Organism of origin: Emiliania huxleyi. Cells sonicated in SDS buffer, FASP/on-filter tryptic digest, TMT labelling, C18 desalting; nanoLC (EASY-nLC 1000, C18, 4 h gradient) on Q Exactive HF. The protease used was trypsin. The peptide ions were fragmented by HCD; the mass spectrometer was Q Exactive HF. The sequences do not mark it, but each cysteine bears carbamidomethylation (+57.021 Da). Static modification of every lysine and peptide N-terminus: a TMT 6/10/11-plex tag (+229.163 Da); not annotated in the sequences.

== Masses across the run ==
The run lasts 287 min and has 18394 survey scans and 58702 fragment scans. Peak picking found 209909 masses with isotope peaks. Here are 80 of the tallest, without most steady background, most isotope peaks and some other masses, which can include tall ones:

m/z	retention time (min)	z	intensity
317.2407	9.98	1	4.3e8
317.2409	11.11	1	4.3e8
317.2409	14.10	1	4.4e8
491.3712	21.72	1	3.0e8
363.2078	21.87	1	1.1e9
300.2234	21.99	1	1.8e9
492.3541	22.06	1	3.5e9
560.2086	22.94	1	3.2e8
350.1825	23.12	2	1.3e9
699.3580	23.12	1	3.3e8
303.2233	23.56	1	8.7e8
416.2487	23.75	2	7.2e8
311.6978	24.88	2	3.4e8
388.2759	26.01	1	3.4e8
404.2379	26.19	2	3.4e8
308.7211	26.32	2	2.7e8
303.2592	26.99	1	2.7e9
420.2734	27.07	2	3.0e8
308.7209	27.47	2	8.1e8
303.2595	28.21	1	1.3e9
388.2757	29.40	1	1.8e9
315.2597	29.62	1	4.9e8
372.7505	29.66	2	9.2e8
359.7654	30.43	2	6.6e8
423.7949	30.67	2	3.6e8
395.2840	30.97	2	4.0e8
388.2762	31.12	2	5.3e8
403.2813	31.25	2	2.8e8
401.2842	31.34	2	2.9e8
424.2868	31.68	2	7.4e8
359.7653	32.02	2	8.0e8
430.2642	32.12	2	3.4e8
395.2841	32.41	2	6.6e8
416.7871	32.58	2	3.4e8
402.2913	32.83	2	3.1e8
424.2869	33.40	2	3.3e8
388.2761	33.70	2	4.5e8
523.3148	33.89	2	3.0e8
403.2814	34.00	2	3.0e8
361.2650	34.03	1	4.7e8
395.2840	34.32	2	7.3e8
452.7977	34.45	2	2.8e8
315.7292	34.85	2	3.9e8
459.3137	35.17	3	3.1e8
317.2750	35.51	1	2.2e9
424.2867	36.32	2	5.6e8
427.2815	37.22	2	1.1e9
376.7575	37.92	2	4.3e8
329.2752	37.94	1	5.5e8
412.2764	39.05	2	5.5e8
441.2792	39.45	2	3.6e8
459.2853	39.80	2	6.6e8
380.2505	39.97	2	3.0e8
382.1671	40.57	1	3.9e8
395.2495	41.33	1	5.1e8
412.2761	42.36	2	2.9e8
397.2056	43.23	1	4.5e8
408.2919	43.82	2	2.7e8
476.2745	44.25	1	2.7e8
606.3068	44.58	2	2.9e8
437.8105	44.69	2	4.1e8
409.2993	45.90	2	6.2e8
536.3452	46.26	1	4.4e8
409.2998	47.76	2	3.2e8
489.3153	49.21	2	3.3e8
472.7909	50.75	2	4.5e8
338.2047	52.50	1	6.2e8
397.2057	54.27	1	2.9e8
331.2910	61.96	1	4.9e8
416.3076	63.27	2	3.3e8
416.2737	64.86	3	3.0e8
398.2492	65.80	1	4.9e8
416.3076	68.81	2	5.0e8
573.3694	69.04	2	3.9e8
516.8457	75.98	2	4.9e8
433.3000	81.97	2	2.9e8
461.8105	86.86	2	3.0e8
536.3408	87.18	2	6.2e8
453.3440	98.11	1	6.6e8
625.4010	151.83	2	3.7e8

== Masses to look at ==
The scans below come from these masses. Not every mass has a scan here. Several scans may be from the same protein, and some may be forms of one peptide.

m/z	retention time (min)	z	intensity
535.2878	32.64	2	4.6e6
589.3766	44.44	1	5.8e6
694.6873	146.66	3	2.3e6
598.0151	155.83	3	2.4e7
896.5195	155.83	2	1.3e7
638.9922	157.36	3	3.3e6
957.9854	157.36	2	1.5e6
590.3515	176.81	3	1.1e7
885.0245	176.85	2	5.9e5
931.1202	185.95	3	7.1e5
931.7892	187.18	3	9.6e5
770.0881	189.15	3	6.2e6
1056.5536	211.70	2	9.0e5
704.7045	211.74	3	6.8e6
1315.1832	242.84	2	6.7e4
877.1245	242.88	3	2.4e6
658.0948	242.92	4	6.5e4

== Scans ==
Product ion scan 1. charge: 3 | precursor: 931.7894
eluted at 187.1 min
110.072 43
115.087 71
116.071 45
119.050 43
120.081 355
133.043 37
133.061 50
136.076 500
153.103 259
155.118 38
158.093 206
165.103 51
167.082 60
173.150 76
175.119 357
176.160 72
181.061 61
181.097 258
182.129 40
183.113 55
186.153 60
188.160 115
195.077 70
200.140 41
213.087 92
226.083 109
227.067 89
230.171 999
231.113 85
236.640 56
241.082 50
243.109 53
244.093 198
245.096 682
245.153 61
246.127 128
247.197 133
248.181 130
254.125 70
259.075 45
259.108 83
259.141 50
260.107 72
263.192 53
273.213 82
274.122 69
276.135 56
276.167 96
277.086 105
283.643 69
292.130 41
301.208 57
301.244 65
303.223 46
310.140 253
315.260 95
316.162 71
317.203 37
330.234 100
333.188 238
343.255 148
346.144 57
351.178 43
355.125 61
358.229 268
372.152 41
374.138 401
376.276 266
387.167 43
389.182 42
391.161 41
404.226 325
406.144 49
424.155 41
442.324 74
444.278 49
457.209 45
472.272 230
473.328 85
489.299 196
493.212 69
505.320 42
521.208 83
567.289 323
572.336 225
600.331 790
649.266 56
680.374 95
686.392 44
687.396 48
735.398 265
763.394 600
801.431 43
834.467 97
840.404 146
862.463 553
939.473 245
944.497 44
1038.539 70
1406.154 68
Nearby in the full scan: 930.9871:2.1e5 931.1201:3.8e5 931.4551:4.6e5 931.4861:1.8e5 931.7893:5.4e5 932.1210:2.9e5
Call: QNQYVPM[Oxidation]EFQDQVVCIYAGTR isolated at M+2, confident
Ion assignments: y1 +R (175.119) | y2 +T (276.167) | y3 +G (333.188) | y4 +A (404.226) | y5 +Y (567.289) | y6 +I (680.374) | y7 +C (840.404) | y8 +V (939.473) | y9 +V (1038.539) | b1 +Q (358.229) | b2 +N (472.272) | b3 +Q (600.331) | b4 +Y (763.394) | b5 +V (862.463) | y1-NH3 (158.093) | y2-NH3 (259.141) | y3-NH3 (316.162) | a1 (330.234) | a2 (444.278) | a3 (572.336) | a4 (735.398) | a5 (834.467) | int NQ (243.109) | int QD (244.093) | int PM[Oxidation] (245.096) | int CI-CO (246.127) | int M[Oxidation]E-H2O (259.075) | int VC (260.107) | int CI (274.122) | int FQ (276.135) | int M[Oxidation]E (277.086) | int QY (292.130) | int QDQ (372.152) | int PM[Oxidation]E (374.138) | int FQD (391.161) | int M[Oxidation]EF-H2O (406.144) | int M[Oxidation]EF (424.155) | int PM[Oxidation]EF (521.208) | int PM[Oxidation]EFQ (649.266) | immonium F (120.081) | immonium C(cam) (133.043) | immonium Y (136.076) | cleaved tag (230.171)

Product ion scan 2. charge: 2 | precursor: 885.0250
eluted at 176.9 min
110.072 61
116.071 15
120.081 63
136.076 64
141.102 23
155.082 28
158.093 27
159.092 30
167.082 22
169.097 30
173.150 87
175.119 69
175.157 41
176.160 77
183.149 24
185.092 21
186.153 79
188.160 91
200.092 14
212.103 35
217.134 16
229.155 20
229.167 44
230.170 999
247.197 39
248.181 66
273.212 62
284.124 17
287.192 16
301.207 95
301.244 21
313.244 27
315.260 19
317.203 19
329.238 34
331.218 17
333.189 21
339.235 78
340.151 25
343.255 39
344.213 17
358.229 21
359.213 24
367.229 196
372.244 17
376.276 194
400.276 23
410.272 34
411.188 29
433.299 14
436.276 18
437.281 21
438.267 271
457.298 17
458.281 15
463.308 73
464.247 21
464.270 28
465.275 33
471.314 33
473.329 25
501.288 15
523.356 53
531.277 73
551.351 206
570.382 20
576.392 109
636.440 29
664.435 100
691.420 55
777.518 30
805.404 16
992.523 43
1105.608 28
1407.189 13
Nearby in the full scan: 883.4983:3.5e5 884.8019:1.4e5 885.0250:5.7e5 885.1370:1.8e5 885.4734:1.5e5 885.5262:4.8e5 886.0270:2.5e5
Call: HALIIWDDLSK, confident
Ion assignments: y1 +K (376.276) | y2 +S (463.308) | y3 +L (576.392) | y4 +D (691.420) | y6 +WD (992.523) | y7 +I (1105.608) | b1 +H (367.229) | b2 +A (438.267) | b3 +L (551.351) | b4 +I (664.435) | b5 +I (777.518) | a1 (339.235) | a2 (410.272) | a3 (523.356) | a4 (636.440) | immonium H (110.072) | immonium W (159.092) | cleaved tag (230.170)

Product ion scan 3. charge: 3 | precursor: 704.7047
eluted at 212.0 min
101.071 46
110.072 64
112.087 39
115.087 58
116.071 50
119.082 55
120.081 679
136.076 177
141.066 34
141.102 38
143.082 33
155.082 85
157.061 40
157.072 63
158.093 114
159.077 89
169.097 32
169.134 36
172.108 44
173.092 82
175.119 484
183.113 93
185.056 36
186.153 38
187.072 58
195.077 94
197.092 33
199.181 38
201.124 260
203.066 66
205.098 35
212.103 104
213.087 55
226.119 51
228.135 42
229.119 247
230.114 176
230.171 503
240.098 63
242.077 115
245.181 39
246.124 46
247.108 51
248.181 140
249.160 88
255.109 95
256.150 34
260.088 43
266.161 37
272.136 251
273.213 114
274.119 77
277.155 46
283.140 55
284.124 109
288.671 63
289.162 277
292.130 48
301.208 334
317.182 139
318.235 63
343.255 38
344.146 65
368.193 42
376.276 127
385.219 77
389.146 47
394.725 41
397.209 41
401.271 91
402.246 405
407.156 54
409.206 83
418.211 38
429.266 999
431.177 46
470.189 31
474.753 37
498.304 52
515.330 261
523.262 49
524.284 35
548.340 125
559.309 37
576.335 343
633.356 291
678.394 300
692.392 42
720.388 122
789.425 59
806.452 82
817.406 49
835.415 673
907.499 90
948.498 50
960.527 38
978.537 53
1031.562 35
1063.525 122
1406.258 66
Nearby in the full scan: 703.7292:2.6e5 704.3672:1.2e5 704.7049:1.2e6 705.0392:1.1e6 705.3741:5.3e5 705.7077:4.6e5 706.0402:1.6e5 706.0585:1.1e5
Call: AQFGSDLDAATQYLLNR, confident
Ion assignments: y1 +R (175.119) | y2 +N (289.162) | y3 +L (402.246) | y4 +L (515.330) | y5 +Y (678.394) | y6 +Q (806.452) | y7 +T (907.499) | y8 +A (978.537) | b1 +A (301.208) | b2 +Q (429.266) | b3 +F (576.335) | b4 +G (633.356) | b5 +S (720.388) | b6 +D (835.415) | b7 +L (948.498) | b8 +D (1063.525) | y1-NH3 (158.093) | y2-NH3 (272.136) | y3-NH3 (385.219) | y4-NH3 (498.304) | y6-NH3 (789.425) | y8-H2O (960.527) | y9-H2O (1031.562) | b3-NH3 (559.309) | b6-H2O (817.406) | a1 (273.213) | a2 (401.271) | a3 (548.340) | a5 (692.392) | int AA-CO (115.087) | int AA (143.082) | int AT-H2O (155.082) | int DA-CO (159.077) | int AT (173.092) | int SD-H2O (185.056) | int DA (187.072) | int DL-CO (201.124) | int SD (203.066) | int FG (205.098) | int TQ-H2O (212.103) | int LN (228.135) | int DL (229.119) | int TQ (230.114) | int GSD-H2O (242.077) | int YL-CO (249.160) | int GSD (260.088) | int YL (277.155) | int QY (292.130) | int DLD (344.146) | int FGSD (407.156) | int SDLD (431.177) | immonium Q (101.071) | immonium R-NH3 (112.087) | immonium F (120.081) | immonium Y (136.076) | cleaved tag (230.171)

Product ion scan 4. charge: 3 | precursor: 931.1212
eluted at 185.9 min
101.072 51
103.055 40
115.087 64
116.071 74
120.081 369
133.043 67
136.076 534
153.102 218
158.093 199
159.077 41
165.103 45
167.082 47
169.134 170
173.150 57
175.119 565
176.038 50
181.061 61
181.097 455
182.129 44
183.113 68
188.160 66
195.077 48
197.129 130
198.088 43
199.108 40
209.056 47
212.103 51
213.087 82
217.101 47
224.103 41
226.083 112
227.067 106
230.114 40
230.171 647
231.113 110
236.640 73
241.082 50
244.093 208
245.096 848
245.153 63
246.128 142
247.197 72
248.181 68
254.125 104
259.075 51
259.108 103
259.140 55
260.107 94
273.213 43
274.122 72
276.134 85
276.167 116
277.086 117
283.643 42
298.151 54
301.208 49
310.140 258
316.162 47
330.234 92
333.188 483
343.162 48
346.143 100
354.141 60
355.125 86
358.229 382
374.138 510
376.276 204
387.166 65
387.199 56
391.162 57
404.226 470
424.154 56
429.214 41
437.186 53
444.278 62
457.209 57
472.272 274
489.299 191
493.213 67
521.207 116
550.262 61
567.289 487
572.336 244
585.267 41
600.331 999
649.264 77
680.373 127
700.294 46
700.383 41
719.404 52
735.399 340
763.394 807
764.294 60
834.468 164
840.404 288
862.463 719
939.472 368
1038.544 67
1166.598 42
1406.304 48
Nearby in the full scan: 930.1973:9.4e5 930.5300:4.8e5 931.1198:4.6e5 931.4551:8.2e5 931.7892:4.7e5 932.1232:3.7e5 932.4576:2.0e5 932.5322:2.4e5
Call: QNQYVPM[Oxidation]EFQDQVVCIYAGTR, confident
Ion assignments: y1 +R (175.119) | y2 +T (276.167) | y3 +G (333.188) | y4 +A (404.226) | y5 +Y (567.289) | y6 +I (680.373) | y7 +C (840.404) | y8 +V (939.472) | y9 +V (1038.544) | y10 +Q (1166.598) | b1 +Q (358.229) | b2 +N (472.272) | b3 +Q (600.331) | b4 +Y (763.394) | b5 +V (862.463) | y1-NH3 (158.093) | y2-NH3 (259.140) | y3-NH3 (316.162) | y4-NH3 (387.199) | y5-NH3 (550.262) | a1 (330.234) | a2 (444.278) | a3 (572.336) | a4 (735.399) | a5 (834.468) | int GT (159.077) | int VP-CO (169.134) | int VP (197.129) | int AGT-H2O (212.103) | int PM[Oxidation]-CO (217.101) | int AGT (230.114) | int QD (244.093) | int PM[Oxidation] (245.096) | int CI-CO (246.128) | int M[Oxidation]E-H2O (259.075) | int VC (260.107) | int CI (274.122) | int FQ (276.134) | int M[Oxidation]E (277.086) | int DQV (343.162) | int PM[Oxidation]E (374.138) | int FQD (391.162) | int M[Oxidation]EF (424.154) | int CIY (437.186) | int PM[Oxidation]EF (521.207) | int PM[Oxidation]EFQ (649.264) | int PM[Oxidation]EFQD (764.294) | immonium Q (101.072) | immonium F (120.081) | immonium C(cam) (133.043) | immonium Y (136.076) | cleaved tag (230.171)

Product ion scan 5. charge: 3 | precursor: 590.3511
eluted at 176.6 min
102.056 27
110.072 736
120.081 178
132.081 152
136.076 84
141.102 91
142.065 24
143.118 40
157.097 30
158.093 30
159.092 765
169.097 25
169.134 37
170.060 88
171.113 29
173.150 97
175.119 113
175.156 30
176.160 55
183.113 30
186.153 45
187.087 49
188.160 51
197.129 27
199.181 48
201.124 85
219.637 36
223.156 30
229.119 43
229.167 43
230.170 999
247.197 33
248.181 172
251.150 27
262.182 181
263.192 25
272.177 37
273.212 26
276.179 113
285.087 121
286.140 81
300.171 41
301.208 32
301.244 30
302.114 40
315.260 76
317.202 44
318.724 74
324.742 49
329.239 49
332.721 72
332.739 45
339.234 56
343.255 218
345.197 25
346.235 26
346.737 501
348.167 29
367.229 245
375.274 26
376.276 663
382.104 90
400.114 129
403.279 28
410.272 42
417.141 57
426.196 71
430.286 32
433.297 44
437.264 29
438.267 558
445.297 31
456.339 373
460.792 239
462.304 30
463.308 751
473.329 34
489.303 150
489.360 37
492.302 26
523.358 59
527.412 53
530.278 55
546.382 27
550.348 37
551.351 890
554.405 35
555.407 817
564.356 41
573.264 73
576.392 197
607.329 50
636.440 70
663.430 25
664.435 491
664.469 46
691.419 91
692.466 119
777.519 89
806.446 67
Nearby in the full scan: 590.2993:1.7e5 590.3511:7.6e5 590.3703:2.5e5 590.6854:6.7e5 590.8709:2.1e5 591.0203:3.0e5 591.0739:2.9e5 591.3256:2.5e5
The same neutral mass as scan 2, in a different charge state and at about the same time. Recurring here: scan 2's b2, b3, b4, b5, y1, y2, y3 and y4.
Call: HALIIWDDLSK, confident
Ion assignments: y1 +K (376.276) | y2 +S (463.308) | y3 +L (576.392) | y4 +D (691.419) | y5 +D (806.446) | b1 +H (367.229) | b2 +A (438.267) | b2++ (219.637) | b3 +L (551.351) | b3++ (276.179) | b4 +I (664.435) | b4++ (332.721) | b5 +I (777.519) | y2-H2O (445.297) | a1 (339.234) | a2 (410.272) | a3 (523.358) | a4 (636.440) | int LS-H2O (183.113) | int LS (201.124) | int DL (229.119) | int IW-CO (272.177) | int IW (300.171) | int WD (302.114) | int WDD (417.141) | immonium H (110.072) | immonium W (159.092) | cleaved tag (230.170)

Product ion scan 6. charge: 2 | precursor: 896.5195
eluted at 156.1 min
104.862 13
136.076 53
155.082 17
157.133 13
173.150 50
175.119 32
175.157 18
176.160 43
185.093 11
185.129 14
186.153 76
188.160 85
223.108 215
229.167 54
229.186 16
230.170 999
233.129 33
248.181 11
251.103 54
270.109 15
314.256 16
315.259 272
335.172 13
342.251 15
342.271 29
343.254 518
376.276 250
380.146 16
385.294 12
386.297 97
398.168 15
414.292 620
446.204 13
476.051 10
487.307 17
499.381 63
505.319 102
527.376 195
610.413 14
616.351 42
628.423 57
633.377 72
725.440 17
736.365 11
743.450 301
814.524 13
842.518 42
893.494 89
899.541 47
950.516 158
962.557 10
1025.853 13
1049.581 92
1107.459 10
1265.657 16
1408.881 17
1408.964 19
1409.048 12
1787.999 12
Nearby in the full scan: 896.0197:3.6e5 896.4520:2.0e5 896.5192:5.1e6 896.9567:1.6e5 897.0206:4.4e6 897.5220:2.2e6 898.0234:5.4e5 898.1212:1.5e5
Call: LAITDVGPYQEK, confident
Ion assignments: y1 +K (376.276) | y2 +E (505.319) | y3 +Q (633.377) | y5 +PY (893.494) | y6 +G (950.516) | y7 +V (1049.581) | y9 +TD (1265.657) | b1 +L (343.254) | b2 +A (414.292) | b3 +I (527.376) | b4 +T (628.423) | b5 +D (743.450) | b6 +V (842.518) | b7 +G (899.541) | y2-H2O (487.307) | y3-NH3 (616.351) | b4-H2O (610.413) | b5-H2O (725.440) | a1 (315.259) | a2 (386.297) | a3 (499.381) | a6 (814.524) | int GP (155.082) | int AI-CO (157.133) | int AI (185.129) | int GPYQ (446.204) | immonium Y (136.076) | cleaved tag (230.170)

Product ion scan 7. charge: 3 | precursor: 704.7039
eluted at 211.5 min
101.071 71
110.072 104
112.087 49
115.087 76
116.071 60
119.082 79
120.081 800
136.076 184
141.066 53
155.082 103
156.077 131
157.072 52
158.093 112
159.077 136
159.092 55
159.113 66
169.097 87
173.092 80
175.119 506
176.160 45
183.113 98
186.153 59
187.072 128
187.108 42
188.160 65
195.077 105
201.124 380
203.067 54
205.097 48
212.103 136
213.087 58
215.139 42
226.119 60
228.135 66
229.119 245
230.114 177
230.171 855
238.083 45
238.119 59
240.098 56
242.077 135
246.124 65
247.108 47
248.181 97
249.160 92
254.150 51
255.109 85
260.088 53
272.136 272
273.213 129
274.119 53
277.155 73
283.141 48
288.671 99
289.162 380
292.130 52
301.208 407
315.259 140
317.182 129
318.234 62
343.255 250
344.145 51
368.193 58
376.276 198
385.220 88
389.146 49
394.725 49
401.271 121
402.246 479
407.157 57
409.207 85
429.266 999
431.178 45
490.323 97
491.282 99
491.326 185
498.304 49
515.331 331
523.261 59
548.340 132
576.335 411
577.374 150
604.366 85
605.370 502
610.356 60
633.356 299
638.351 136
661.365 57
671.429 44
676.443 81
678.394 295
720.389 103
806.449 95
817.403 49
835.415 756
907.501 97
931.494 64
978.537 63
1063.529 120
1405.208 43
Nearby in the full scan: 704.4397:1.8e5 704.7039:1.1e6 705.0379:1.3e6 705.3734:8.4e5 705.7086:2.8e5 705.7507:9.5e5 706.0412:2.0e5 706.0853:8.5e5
Same precursor as scan 3. The peaks in common include that scan's y1, y2, y3, y4, y5, y6, y7 and y8.
Call: AQFGSDLDAATQYLLNR, confident
Ion assignments: y1 +R (175.119) | y2 +N (289.162) | y3 +L (402.246) | y4 +L (515.331) | y5 +Y (678.394) | y6 +Q (806.449) | y7 +T (907.501) | y8 +A (978.537) | b1 +A (301.208) | b2 +Q (429.266) | b3 +F (576.335) | b4 +G (633.356) | b5 +S (720.389) | b6 +D (835.415) | b8 +LD (1063.529) | y1-NH3 (158.093) | y2-NH3 (272.136) | y3-NH3 (385.220) | y4-NH3 (498.304) | y5-NH3 (661.365) | b6-H2O (817.403) | a1 (273.213) | a2 (401.271) | a3 (548.340) | int AT-H2O (155.082) | int DA-CO (159.077) | int AT (173.092) | int DA (187.072) | int DL-CO (201.124) | int SD (203.067) | int FG (205.097) | int TQ-H2O (212.103) | int LN (228.135) | int DL (229.119) | int TQ (230.114) | int GSD-H2O (242.077) | int YL-CO (249.160) | int GSD (260.088) | int YL (277.155) | int QY (292.130) | int DLD (344.145) | int FGSD (407.157) | int SDLD (431.178) | immonium Q (101.071) | immonium R-NH3 (112.087) | immonium F (120.081) | immonium Y (136.076) | cleaved tag (230.171)

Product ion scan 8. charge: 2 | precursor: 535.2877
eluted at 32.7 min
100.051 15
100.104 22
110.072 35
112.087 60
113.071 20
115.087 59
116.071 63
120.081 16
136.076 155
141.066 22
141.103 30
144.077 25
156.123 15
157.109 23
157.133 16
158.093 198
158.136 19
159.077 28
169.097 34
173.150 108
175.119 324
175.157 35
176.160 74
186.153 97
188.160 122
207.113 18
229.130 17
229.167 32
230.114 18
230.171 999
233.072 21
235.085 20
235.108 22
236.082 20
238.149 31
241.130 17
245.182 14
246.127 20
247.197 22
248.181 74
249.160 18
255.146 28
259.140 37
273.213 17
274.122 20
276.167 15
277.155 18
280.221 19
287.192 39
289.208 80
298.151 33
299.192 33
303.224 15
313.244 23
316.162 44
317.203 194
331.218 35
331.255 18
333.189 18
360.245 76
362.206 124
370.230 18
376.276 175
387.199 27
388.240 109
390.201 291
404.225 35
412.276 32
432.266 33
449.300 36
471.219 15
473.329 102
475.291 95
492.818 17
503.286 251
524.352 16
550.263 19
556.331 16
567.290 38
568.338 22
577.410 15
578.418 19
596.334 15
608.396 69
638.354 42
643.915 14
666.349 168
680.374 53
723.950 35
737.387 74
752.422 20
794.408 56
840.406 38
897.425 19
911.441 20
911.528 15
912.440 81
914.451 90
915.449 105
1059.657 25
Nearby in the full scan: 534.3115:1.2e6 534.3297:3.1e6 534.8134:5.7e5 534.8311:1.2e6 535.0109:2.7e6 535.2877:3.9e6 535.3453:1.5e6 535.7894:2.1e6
Against scan 4, the neutral mass is about 1721.78 Da lighter. Shared peaks include that scan's y1, y2, y3, y4, y5 and y6.
Call: CIYAGTR, confident
Ion assignments: y1 +R (175.119) | y2 +T (276.167) | y3 +G (333.189) | y4 +A (404.225) | y5 +Y (567.290) | y6 +I (680.374) | b1 +C (390.201) | b2 +I (503.286) | b3 +Y (666.349) | b4 +A (737.387) | b5 +G (794.408) | y1-H2O (157.109) | y1-NH3 (158.093) | y2-NH3 (259.140) | y3-NH3 (316.162) | y4-NH3 (387.199) | y5-NH3 (550.263) | a1 (362.206) | a2 (475.291) | a3 (638.354) | int AGT (230.114) | immonium R-NH3 (112.087) | immonium Y (136.076) | cleaved tag (230.171)

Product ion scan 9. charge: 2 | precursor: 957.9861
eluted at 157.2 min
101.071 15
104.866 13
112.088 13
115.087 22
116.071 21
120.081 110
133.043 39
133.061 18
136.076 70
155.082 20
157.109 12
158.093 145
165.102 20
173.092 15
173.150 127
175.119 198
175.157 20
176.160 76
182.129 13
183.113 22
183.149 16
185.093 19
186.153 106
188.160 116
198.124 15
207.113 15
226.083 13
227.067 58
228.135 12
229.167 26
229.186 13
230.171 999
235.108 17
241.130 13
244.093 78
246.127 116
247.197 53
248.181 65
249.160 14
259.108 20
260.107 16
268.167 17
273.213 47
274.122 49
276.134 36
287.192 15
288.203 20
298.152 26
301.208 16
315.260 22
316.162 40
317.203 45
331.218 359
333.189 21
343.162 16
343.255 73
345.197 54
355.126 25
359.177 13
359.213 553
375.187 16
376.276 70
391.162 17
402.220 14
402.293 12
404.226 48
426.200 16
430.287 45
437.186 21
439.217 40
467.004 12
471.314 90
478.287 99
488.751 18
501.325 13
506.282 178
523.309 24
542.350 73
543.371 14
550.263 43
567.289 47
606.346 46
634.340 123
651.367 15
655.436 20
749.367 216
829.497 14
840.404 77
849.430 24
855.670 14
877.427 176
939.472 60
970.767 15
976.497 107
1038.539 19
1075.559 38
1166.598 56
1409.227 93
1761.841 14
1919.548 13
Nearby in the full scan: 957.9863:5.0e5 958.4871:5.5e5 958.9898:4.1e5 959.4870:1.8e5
Compared with scan 8, this peptide measures about 845.40 Da heavier. The peaks in common include scan 8's y1, y3, y4 and y5.
Call: EFQDQVVCIYAGTR, confident
Ion assignments: y1 +R (175.119) | y3 +GT (333.189) | y4 +A (404.226) | y5 +Y (567.289) | y7 +CI (840.404) | y8 +V (939.472) | y9 +V (1038.539) | y10 +Q (1166.598) | b1 +E (359.213) | b2 +F (506.282) | b3 +Q (634.340) | b4 +D (749.367) | b5 +Q (877.427) | b6 +V (976.497) | b7 +V (1075.559) | y1-H2O (157.109) | y1-NH3 (158.093) | y3-NH3 (316.162) | y5-NH3 (550.263) | a1 (331.218) | a2 (478.287) | a3 (606.346) | a5 (849.430) | int YA-CO (207.113) | int QV (228.135) | int YA (235.108) | int QD (244.093) | int CI-CO (246.127) | int VC (260.107) | int CI (274.122) | int FQ (276.134) | int DQV (343.162) | int VVC (359.177) | int FQD (391.162) | int CIY (437.186) | immonium Q (101.071) | immonium R-NH3 (112.088) | immonium F (120.081) | immonium C(cam) (133.043) | immonium Y (136.076) | cleaved tag (230.171)

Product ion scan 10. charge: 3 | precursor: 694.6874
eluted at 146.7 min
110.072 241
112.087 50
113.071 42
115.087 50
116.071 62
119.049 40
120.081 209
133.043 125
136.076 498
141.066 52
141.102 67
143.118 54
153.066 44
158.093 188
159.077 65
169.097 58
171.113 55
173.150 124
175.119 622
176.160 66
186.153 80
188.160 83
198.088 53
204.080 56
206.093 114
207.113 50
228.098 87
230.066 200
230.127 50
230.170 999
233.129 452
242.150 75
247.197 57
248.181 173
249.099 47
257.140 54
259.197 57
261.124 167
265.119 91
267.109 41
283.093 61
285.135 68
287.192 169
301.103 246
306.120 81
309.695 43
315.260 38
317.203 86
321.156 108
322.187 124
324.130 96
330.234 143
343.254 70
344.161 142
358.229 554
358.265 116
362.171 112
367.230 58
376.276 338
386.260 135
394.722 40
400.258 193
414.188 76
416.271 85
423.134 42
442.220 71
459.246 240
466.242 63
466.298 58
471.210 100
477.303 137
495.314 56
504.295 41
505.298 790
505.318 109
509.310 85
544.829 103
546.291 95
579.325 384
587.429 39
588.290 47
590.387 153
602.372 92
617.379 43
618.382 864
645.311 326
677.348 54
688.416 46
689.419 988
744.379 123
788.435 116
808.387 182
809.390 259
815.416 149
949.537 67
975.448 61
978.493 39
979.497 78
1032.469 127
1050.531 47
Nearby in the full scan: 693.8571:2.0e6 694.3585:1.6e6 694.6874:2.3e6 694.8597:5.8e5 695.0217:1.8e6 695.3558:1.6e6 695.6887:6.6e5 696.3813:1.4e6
Call: QFLAPYTGCAVGEHFR, confident
Ion assignments: y1 +R (175.119) | y2 +F (322.187) | y3 +H (459.246) | y3++ (230.127) | y4 +E (588.290) | y5 +G (645.311) | y6 +V (744.379) | y7 +A (815.416) | y8 +C (975.448) | y9 +G (1032.469) | b1 +Q (358.229) | b2 +F (505.298) | b3 +L (618.382) | b4 +A (689.419) | b6 +PY (949.537) | y1-NH3 (158.093) | y3-NH3 (442.220) | a1 (330.234) | a2 (477.303) | a3 (590.387) | int TG-H2O (141.066) | int AP-CO (141.102) | int AV-CO (143.118) | int TG (159.077) | int AP (169.097) | int AV (171.113) | int PY-CO (233.129) | int EH-H2O (249.099) | int HF-CO (257.140) | int PY (261.124) | int YT (265.119) | int EH (267.109) | int HF (285.135) | int GEH-H2O (306.120) | int GEH (324.130) | int PYT-H2O (344.161) | int PYT (362.171) | immonium H (110.072) | immonium R-NH3 (112.087) | immonium F (120.081) | immonium C(cam) (133.043) | immonium Y (136.076) | cleaved tag (230.170)

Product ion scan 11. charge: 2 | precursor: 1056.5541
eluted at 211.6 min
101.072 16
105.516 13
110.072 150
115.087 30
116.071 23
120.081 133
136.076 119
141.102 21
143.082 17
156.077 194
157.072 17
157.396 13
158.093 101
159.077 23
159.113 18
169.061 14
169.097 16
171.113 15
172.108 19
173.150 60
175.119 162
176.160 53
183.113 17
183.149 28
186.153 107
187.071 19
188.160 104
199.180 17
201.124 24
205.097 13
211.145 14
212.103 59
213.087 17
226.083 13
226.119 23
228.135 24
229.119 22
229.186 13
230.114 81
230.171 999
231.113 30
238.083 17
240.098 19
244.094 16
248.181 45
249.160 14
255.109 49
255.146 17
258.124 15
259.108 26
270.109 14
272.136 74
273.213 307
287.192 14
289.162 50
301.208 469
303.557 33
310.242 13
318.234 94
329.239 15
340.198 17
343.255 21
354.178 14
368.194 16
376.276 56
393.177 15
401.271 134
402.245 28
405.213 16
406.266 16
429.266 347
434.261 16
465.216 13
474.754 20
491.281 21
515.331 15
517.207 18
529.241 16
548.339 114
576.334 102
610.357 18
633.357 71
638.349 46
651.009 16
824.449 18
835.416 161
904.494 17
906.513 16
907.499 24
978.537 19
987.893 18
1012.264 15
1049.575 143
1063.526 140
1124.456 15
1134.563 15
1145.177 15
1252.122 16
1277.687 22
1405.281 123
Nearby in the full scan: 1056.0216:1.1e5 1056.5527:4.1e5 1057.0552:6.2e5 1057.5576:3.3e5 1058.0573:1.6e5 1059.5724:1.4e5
The same neutral mass as scan 3, in a different charge state and at about the same time. Recurring here: scan 3's b6, b8, y1, y2, y3, y4, y7 and y8.
Call: AQFGSDLDAATQYLLNR, confident
Ion assignments: y1 +R (175.119) | y2 +N (289.162) | y3 +L (402.245) | y4 +L (515.331) | y7 +TQY (907.499) | y8 +A (978.537) | y9 +A (1049.575) | y11 +LD (1277.687) | b1 +A (301.208) | b2 +Q (429.266) | b3 +F (576.334) | b4 +G (633.357) | b6 +SD (835.416) | b8 +LD (1063.526) | b9 +A (1134.563) | y1-NH3 (158.093) | y2-NH3 (272.136) | a1 (273.213) | a2 (401.271) | a3 (548.339) | int AA-CO (115.087) | int AA (143.082) | int DA-CO (159.077) | int DA (187.071) | int DL-CO (201.124) | int FG (205.097) | int TQ-H2O (212.103) | int LN (228.135) | int DL (229.119) | int TQ (230.114) | int TQY (393.177) | int QYL (405.213) | immonium Q (101.072) | immonium F (120.081) | immonium Y (136.076) | cleaved tag (230.171)

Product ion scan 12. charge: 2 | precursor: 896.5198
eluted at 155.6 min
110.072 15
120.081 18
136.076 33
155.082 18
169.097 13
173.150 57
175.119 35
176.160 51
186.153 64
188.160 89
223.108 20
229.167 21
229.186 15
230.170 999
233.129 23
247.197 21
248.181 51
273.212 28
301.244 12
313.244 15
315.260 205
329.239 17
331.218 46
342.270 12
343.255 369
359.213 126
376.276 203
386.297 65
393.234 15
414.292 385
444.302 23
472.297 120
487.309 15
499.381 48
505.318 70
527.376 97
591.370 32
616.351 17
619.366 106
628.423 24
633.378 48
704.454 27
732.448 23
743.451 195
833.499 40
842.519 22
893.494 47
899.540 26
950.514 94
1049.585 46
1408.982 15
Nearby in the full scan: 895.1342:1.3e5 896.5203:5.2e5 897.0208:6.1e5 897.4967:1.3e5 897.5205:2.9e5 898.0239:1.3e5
The same precursor as scan 6. The peaks in common include scan 6's b6, b7, y1, y2, y3, y5, y6 and y7.
Call: LAITDVGPYQEK, confident
Ion assignments: y1 +K (376.276) | y2 +E (505.318) | y3 +Q (633.378) | y5 +PY (893.494) | y6 +G (950.514) | y7 +V (1049.585) | b1 +L (343.255) | b2 +A (414.292) | b3 +I (527.376) | b4 +T (628.423) | b5 +D (743.451) | b6 +V (842.519) | b7 +G (899.540) | y2-H2O (487.309) | y3-NH3 (616.351) | a1 (315.260) | a2 (386.297) | a3 (499.381) | int GP (155.082) | immonium Y (136.076) | cleaved tag (230.170)

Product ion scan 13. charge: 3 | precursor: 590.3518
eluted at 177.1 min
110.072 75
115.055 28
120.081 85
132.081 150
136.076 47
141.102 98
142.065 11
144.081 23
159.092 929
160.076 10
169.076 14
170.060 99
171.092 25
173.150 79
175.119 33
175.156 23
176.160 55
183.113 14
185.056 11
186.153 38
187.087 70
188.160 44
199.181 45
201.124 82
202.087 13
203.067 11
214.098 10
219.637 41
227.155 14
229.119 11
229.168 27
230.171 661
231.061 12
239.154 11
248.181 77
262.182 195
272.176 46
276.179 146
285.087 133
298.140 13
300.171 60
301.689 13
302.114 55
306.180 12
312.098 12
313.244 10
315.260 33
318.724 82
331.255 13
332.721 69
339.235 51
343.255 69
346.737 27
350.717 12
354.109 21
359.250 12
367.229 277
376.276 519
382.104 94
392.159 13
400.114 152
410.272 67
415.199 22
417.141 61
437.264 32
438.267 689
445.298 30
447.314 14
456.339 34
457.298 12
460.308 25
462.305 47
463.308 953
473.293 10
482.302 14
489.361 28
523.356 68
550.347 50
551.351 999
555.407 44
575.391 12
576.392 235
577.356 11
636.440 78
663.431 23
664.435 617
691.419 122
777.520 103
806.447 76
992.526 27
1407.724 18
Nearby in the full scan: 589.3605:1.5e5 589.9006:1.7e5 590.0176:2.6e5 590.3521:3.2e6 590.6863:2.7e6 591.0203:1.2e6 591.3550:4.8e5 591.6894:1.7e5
The same neutral mass as scan 2, at another charge and at about the same time. Shared peaks include that scan's b3, b4, b5, y1, y2, y3, y4 and y6.
Call: HALIIWDDLSK, confident
Ion assignments: y1 +K (376.276) | y2 +S (463.308) | y3 +L (576.392) | y4 +D (691.419) | y5 +D (806.447) | y6 +W (992.526) | b1 +H (367.229) | b2 +A (438.267) | b2++ (219.637) | b3 +L (551.351) | b3++ (276.179) | b4 +I (664.435) | b4++ (332.721) | b5 +I (777.520) | b6++ +W (482.302) | y1-NH3 (359.250) | y2-H2O (445.298) | b6-H2O++ (473.293) | a1 (339.235) | a2 (410.272) | a3 (523.356) | a4 (636.440) | int LS-H2O (183.113) | int LS (201.124) | int DD-CO (203.067) | int DL (229.119) | int DD (231.061) | int IW-CO (272.176) | int IW (300.171) | int WD (302.114) | int IWD (415.199) | int WDD (417.141) | immonium H (110.072) | immonium W (159.092) | cleaved tag (230.171)

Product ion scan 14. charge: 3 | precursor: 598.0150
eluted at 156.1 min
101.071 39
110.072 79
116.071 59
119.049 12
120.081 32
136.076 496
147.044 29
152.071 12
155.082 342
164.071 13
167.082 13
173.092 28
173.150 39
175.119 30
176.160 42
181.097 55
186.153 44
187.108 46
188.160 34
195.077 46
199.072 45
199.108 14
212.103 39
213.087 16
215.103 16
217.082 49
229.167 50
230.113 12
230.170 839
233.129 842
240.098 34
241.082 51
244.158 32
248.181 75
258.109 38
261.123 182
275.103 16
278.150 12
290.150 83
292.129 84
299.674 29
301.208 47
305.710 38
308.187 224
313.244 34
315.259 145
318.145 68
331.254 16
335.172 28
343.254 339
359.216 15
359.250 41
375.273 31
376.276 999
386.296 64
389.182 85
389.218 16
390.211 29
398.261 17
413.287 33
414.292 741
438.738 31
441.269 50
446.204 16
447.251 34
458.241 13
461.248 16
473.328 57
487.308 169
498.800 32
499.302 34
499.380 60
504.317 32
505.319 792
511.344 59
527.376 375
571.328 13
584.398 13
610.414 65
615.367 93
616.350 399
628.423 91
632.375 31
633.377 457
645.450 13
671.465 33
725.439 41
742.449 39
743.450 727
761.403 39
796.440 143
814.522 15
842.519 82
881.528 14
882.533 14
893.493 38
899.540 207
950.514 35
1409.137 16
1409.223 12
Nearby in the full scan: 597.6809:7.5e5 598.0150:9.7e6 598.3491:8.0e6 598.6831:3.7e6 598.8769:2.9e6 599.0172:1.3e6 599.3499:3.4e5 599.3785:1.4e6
Same neutral mass as scan 6, in a different charge state and at about the same time. Recurring here: scan 6's b5, b6, b7, y1, y2, y3, y5 and y6.
Call: LAITDVGPYQEK, confident
Ion assignments: y1 +K (376.276) | y2 +E (505.319) | y3 +Q (633.377) | y4 +Y (796.440) | y5 +P (893.493) | y5++ (447.251) | y6 +G (950.514) | b1 +L (343.254) | b2 +A (414.292) | b3 +I (527.376) | b4 +T (628.423) | b5 +D (743.450) | b6 +V (842.519) | b7 +G (899.540) | y1-NH3 (359.250) | y2-H2O (487.308) | y2-H2O++ (244.158) | y3-H2O (615.367) | y3-NH3 (616.350) | y3-H2O++ (308.187) | y4-NH3++ (390.211) | y5-NH3++ (438.738) | b4-H2O (610.414) | b5-H2O (725.439) | b7-H2O (881.528) | a1 (315.259) | a2 (386.296) | a3 (499.380) | a6 (814.522) | int GP (155.082) | int DV-CO (187.108) | int TD-H2O (199.072) | int DV (215.103) | int TD (217.082) | int QE-CO (230.113) | int PY-CO (233.129) | int QE-H2O (240.098) | int QE (258.109) | int PY (261.123) | int YQ (292.129) | int GPY (318.145) | int PYQ (389.182) | int GPYQ (446.204) | immonium Q (101.071) | immonium Y (136.076) | cleaved tag (230.170) | b7-H2O isotope (882.533)

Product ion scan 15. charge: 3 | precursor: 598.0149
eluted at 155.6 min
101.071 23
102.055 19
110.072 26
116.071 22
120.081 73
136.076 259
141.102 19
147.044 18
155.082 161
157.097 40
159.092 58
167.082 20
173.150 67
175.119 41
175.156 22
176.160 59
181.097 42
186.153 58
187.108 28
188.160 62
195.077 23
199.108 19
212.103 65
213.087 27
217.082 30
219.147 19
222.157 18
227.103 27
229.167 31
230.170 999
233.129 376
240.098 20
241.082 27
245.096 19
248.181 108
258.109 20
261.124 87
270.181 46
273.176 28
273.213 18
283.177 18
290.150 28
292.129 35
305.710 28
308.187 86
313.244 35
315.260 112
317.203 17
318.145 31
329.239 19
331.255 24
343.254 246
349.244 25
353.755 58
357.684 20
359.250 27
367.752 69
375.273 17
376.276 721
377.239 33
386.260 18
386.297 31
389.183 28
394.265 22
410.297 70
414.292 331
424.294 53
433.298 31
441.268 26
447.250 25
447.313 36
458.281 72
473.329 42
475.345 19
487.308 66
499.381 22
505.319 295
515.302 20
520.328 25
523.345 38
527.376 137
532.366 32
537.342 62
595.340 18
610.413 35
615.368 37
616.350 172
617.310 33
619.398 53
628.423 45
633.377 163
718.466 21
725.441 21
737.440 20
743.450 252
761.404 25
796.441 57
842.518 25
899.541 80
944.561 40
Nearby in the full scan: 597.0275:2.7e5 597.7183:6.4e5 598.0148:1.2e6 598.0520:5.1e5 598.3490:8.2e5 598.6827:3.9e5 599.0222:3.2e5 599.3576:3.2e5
Same precursor as scan 14. The peaks in common include scan 14's b5, b6, b7, y1, y2, y3, y4 and y5++.
Call: LAITDVGPYQEK, confident
Ion assignments: y1 +K (376.276) | y2 +E (505.319) | y3 +Q (633.377) | y4 +Y (796.441) | y5++ +P (447.250) | b1 +L (343.254) | b2 +A (414.292) | b3 +I (527.376) | b4 +T (628.423) | b5 +D (743.450) | b6 +V (842.518) | b7 +G (899.541) | y1-NH3 (359.250) | y2-H2O (487.308) | y3-H2O (615.368) | y3-NH3 (616.350) | y3-H2O++ (308.187) | b4-H2O (610.413) | b5-H2O (725.441) | a1 (315.260) | a2 (386.297) | a3 (499.381) | int GP (155.082) | int VG (157.097) | int TD (217.082) | int PY-CO (233.129) | int QE-H2O (240.098) | int QE (258.109) | int PY (261.124) | int YQ (292.129) | int GPY (318.145) | int PYQ (389.183) | immonium Q (101.071) | immonium E (102.055) | immonium Y (136.076) | cleaved tag (230.170)

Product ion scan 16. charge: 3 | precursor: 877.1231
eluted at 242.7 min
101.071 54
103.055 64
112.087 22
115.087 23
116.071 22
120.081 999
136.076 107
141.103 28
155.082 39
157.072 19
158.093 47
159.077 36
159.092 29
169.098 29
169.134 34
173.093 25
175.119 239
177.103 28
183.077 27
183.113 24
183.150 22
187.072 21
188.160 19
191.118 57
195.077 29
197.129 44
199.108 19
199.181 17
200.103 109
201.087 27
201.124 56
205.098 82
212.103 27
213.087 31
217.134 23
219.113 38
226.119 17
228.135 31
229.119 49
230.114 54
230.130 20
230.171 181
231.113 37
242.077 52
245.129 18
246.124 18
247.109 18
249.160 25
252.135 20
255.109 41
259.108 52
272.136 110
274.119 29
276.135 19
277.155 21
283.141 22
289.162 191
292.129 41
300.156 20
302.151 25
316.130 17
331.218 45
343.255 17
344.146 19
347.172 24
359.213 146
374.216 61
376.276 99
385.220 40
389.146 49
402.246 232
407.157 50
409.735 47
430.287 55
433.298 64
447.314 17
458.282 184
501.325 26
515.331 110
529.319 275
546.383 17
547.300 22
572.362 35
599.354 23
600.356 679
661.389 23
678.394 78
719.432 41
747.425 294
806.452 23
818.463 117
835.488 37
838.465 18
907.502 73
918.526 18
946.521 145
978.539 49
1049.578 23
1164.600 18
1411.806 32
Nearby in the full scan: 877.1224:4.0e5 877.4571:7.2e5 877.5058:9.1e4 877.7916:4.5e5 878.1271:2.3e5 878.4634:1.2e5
Relative to scan 11, this peptide measures about 517.25 Da heavier. Shared peaks include that scan's y1, y2, y3, y4, y7, y8 and y9. Shifted by that mass: scan 11's b1 to 818.463 (b6 here), b2 to 946.521 (b7 here).
Call: EVAAFAQFGSDLDAATQYLLNR, confident
Ion assignments: y1 +R (175.119) | y2 +N (289.162) | y3 +L (402.246) | y4 +L (515.331) | y5 +Y (678.394) | y6 +Q (806.452) | y7 +T (907.502) | y8 +A (978.539) | y9 +A (1049.578) | y10 +D (1164.600) | b1 +E (359.213) | b2 +V (458.282) | b3 +A (529.319) | b4 +A (600.356) | b5 +F (747.425) | b6 +A (818.463) | b7 +Q (946.521) | y1-NH3 (158.093) | y2-NH3 (272.136) | y3-NH3 (385.220) | a1 (331.218) | a2 (430.287) | a3 (501.325) | a4 (572.362) | a5 (719.432) | a7 (918.526) | int AT-H2O (155.082) | int DA-CO (159.077) | int AT (173.093) | int FG-CO (177.103) | int DA (187.072) | int AF-CO (191.118) | int AQ (200.103) | int DL-CO (201.124) | int FG (205.098) | int TQ-H2O (212.103) | int AF (219.113) | int LN (228.135) | int DL (229.119) | int TQ (230.114) | int YL-CO (249.160) | int QF (276.135) | int YL (277.155) | int QY (292.129) | int LDA (300.156) | int DLD (344.146) | int FAQ (347.172) | int FGSD (407.157) | immonium Q (101.071) | immonium R-NH3 (112.087) | immonium F (120.081) | immonium Y (136.076) | cleaved tag (230.171)

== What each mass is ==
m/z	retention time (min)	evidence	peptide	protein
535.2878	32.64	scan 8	CIYAGTR	ATP synthase subunit alpha (A0A6S9XZE1)
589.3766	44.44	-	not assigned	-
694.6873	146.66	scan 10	QFLAPYTGCAVGEHFR	ATP synthase subunit alpha (A0A6S9XZE1)
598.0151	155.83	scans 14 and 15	LAITDVGPYQEK	ATP synthase subunit alpha (A0A6S9XZE1)
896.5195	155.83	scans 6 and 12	LAITDVGPYQEK	ATP synthase subunit alpha (A0A6S9XZE1)
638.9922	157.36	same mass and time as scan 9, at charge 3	EFQDQVVCIYAGTR	ATP synthase subunit alpha (A0A6S9XZE1)
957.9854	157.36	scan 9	EFQDQVVCIYAGTR	ATP synthase subunit alpha (A0A6S9XZE1)
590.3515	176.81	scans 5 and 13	HALIIWDDLSK	ATP synthase subunit alpha (A0A6S9XZE1)
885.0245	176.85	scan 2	HALIIWDDLSK	ATP synthase subunit alpha (A0A6S9XZE1)
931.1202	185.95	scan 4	QNQYVPM[Oxidation]EFQDQVVCIYAGTR	ATP synthase subunit alpha (A0A6S9XZE1)
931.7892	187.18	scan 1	QNQYVPM[Oxidation]EFQDQVVCIYAGTR isolated at M+2	ATP synthase subunit alpha (A0A6S9XZE1)
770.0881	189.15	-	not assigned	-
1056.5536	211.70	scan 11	AQFGSDLDAATQYLLNR	ATP synthase subunit alpha (A0A6S9XZE1)
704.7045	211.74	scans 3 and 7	AQFGSDLDAATQYLLNR	ATP synthase subunit alpha (A0A6S9XZE1)
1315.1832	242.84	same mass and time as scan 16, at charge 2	EVAAFAQFGSDLDAATQYLLNR	ATP synthase subunit alpha (A0A6S9XZE1)
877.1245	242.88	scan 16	EVAAFAQFGSDLDAATQYLLNR	ATP synthase subunit alpha (A0A6S9XZE1)
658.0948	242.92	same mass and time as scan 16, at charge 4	EVAAFAQFGSDLDAATQYLLNR	ATP synthase subunit alpha (A0A6S9XZE1)

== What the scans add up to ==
- Scans 1, 2, 3, 4, 5, 6, 7, 8, 9, 10, 11, 12, 13, 14, 15 and 16: 8 peptides of ATP synthase subunit alpha (EHUX00137_LOCUS32201, A0A6S9XZE1). These scans cover residues 277-292, 297-307, 433-454, 464-484 and 490-501 of its 544 residues.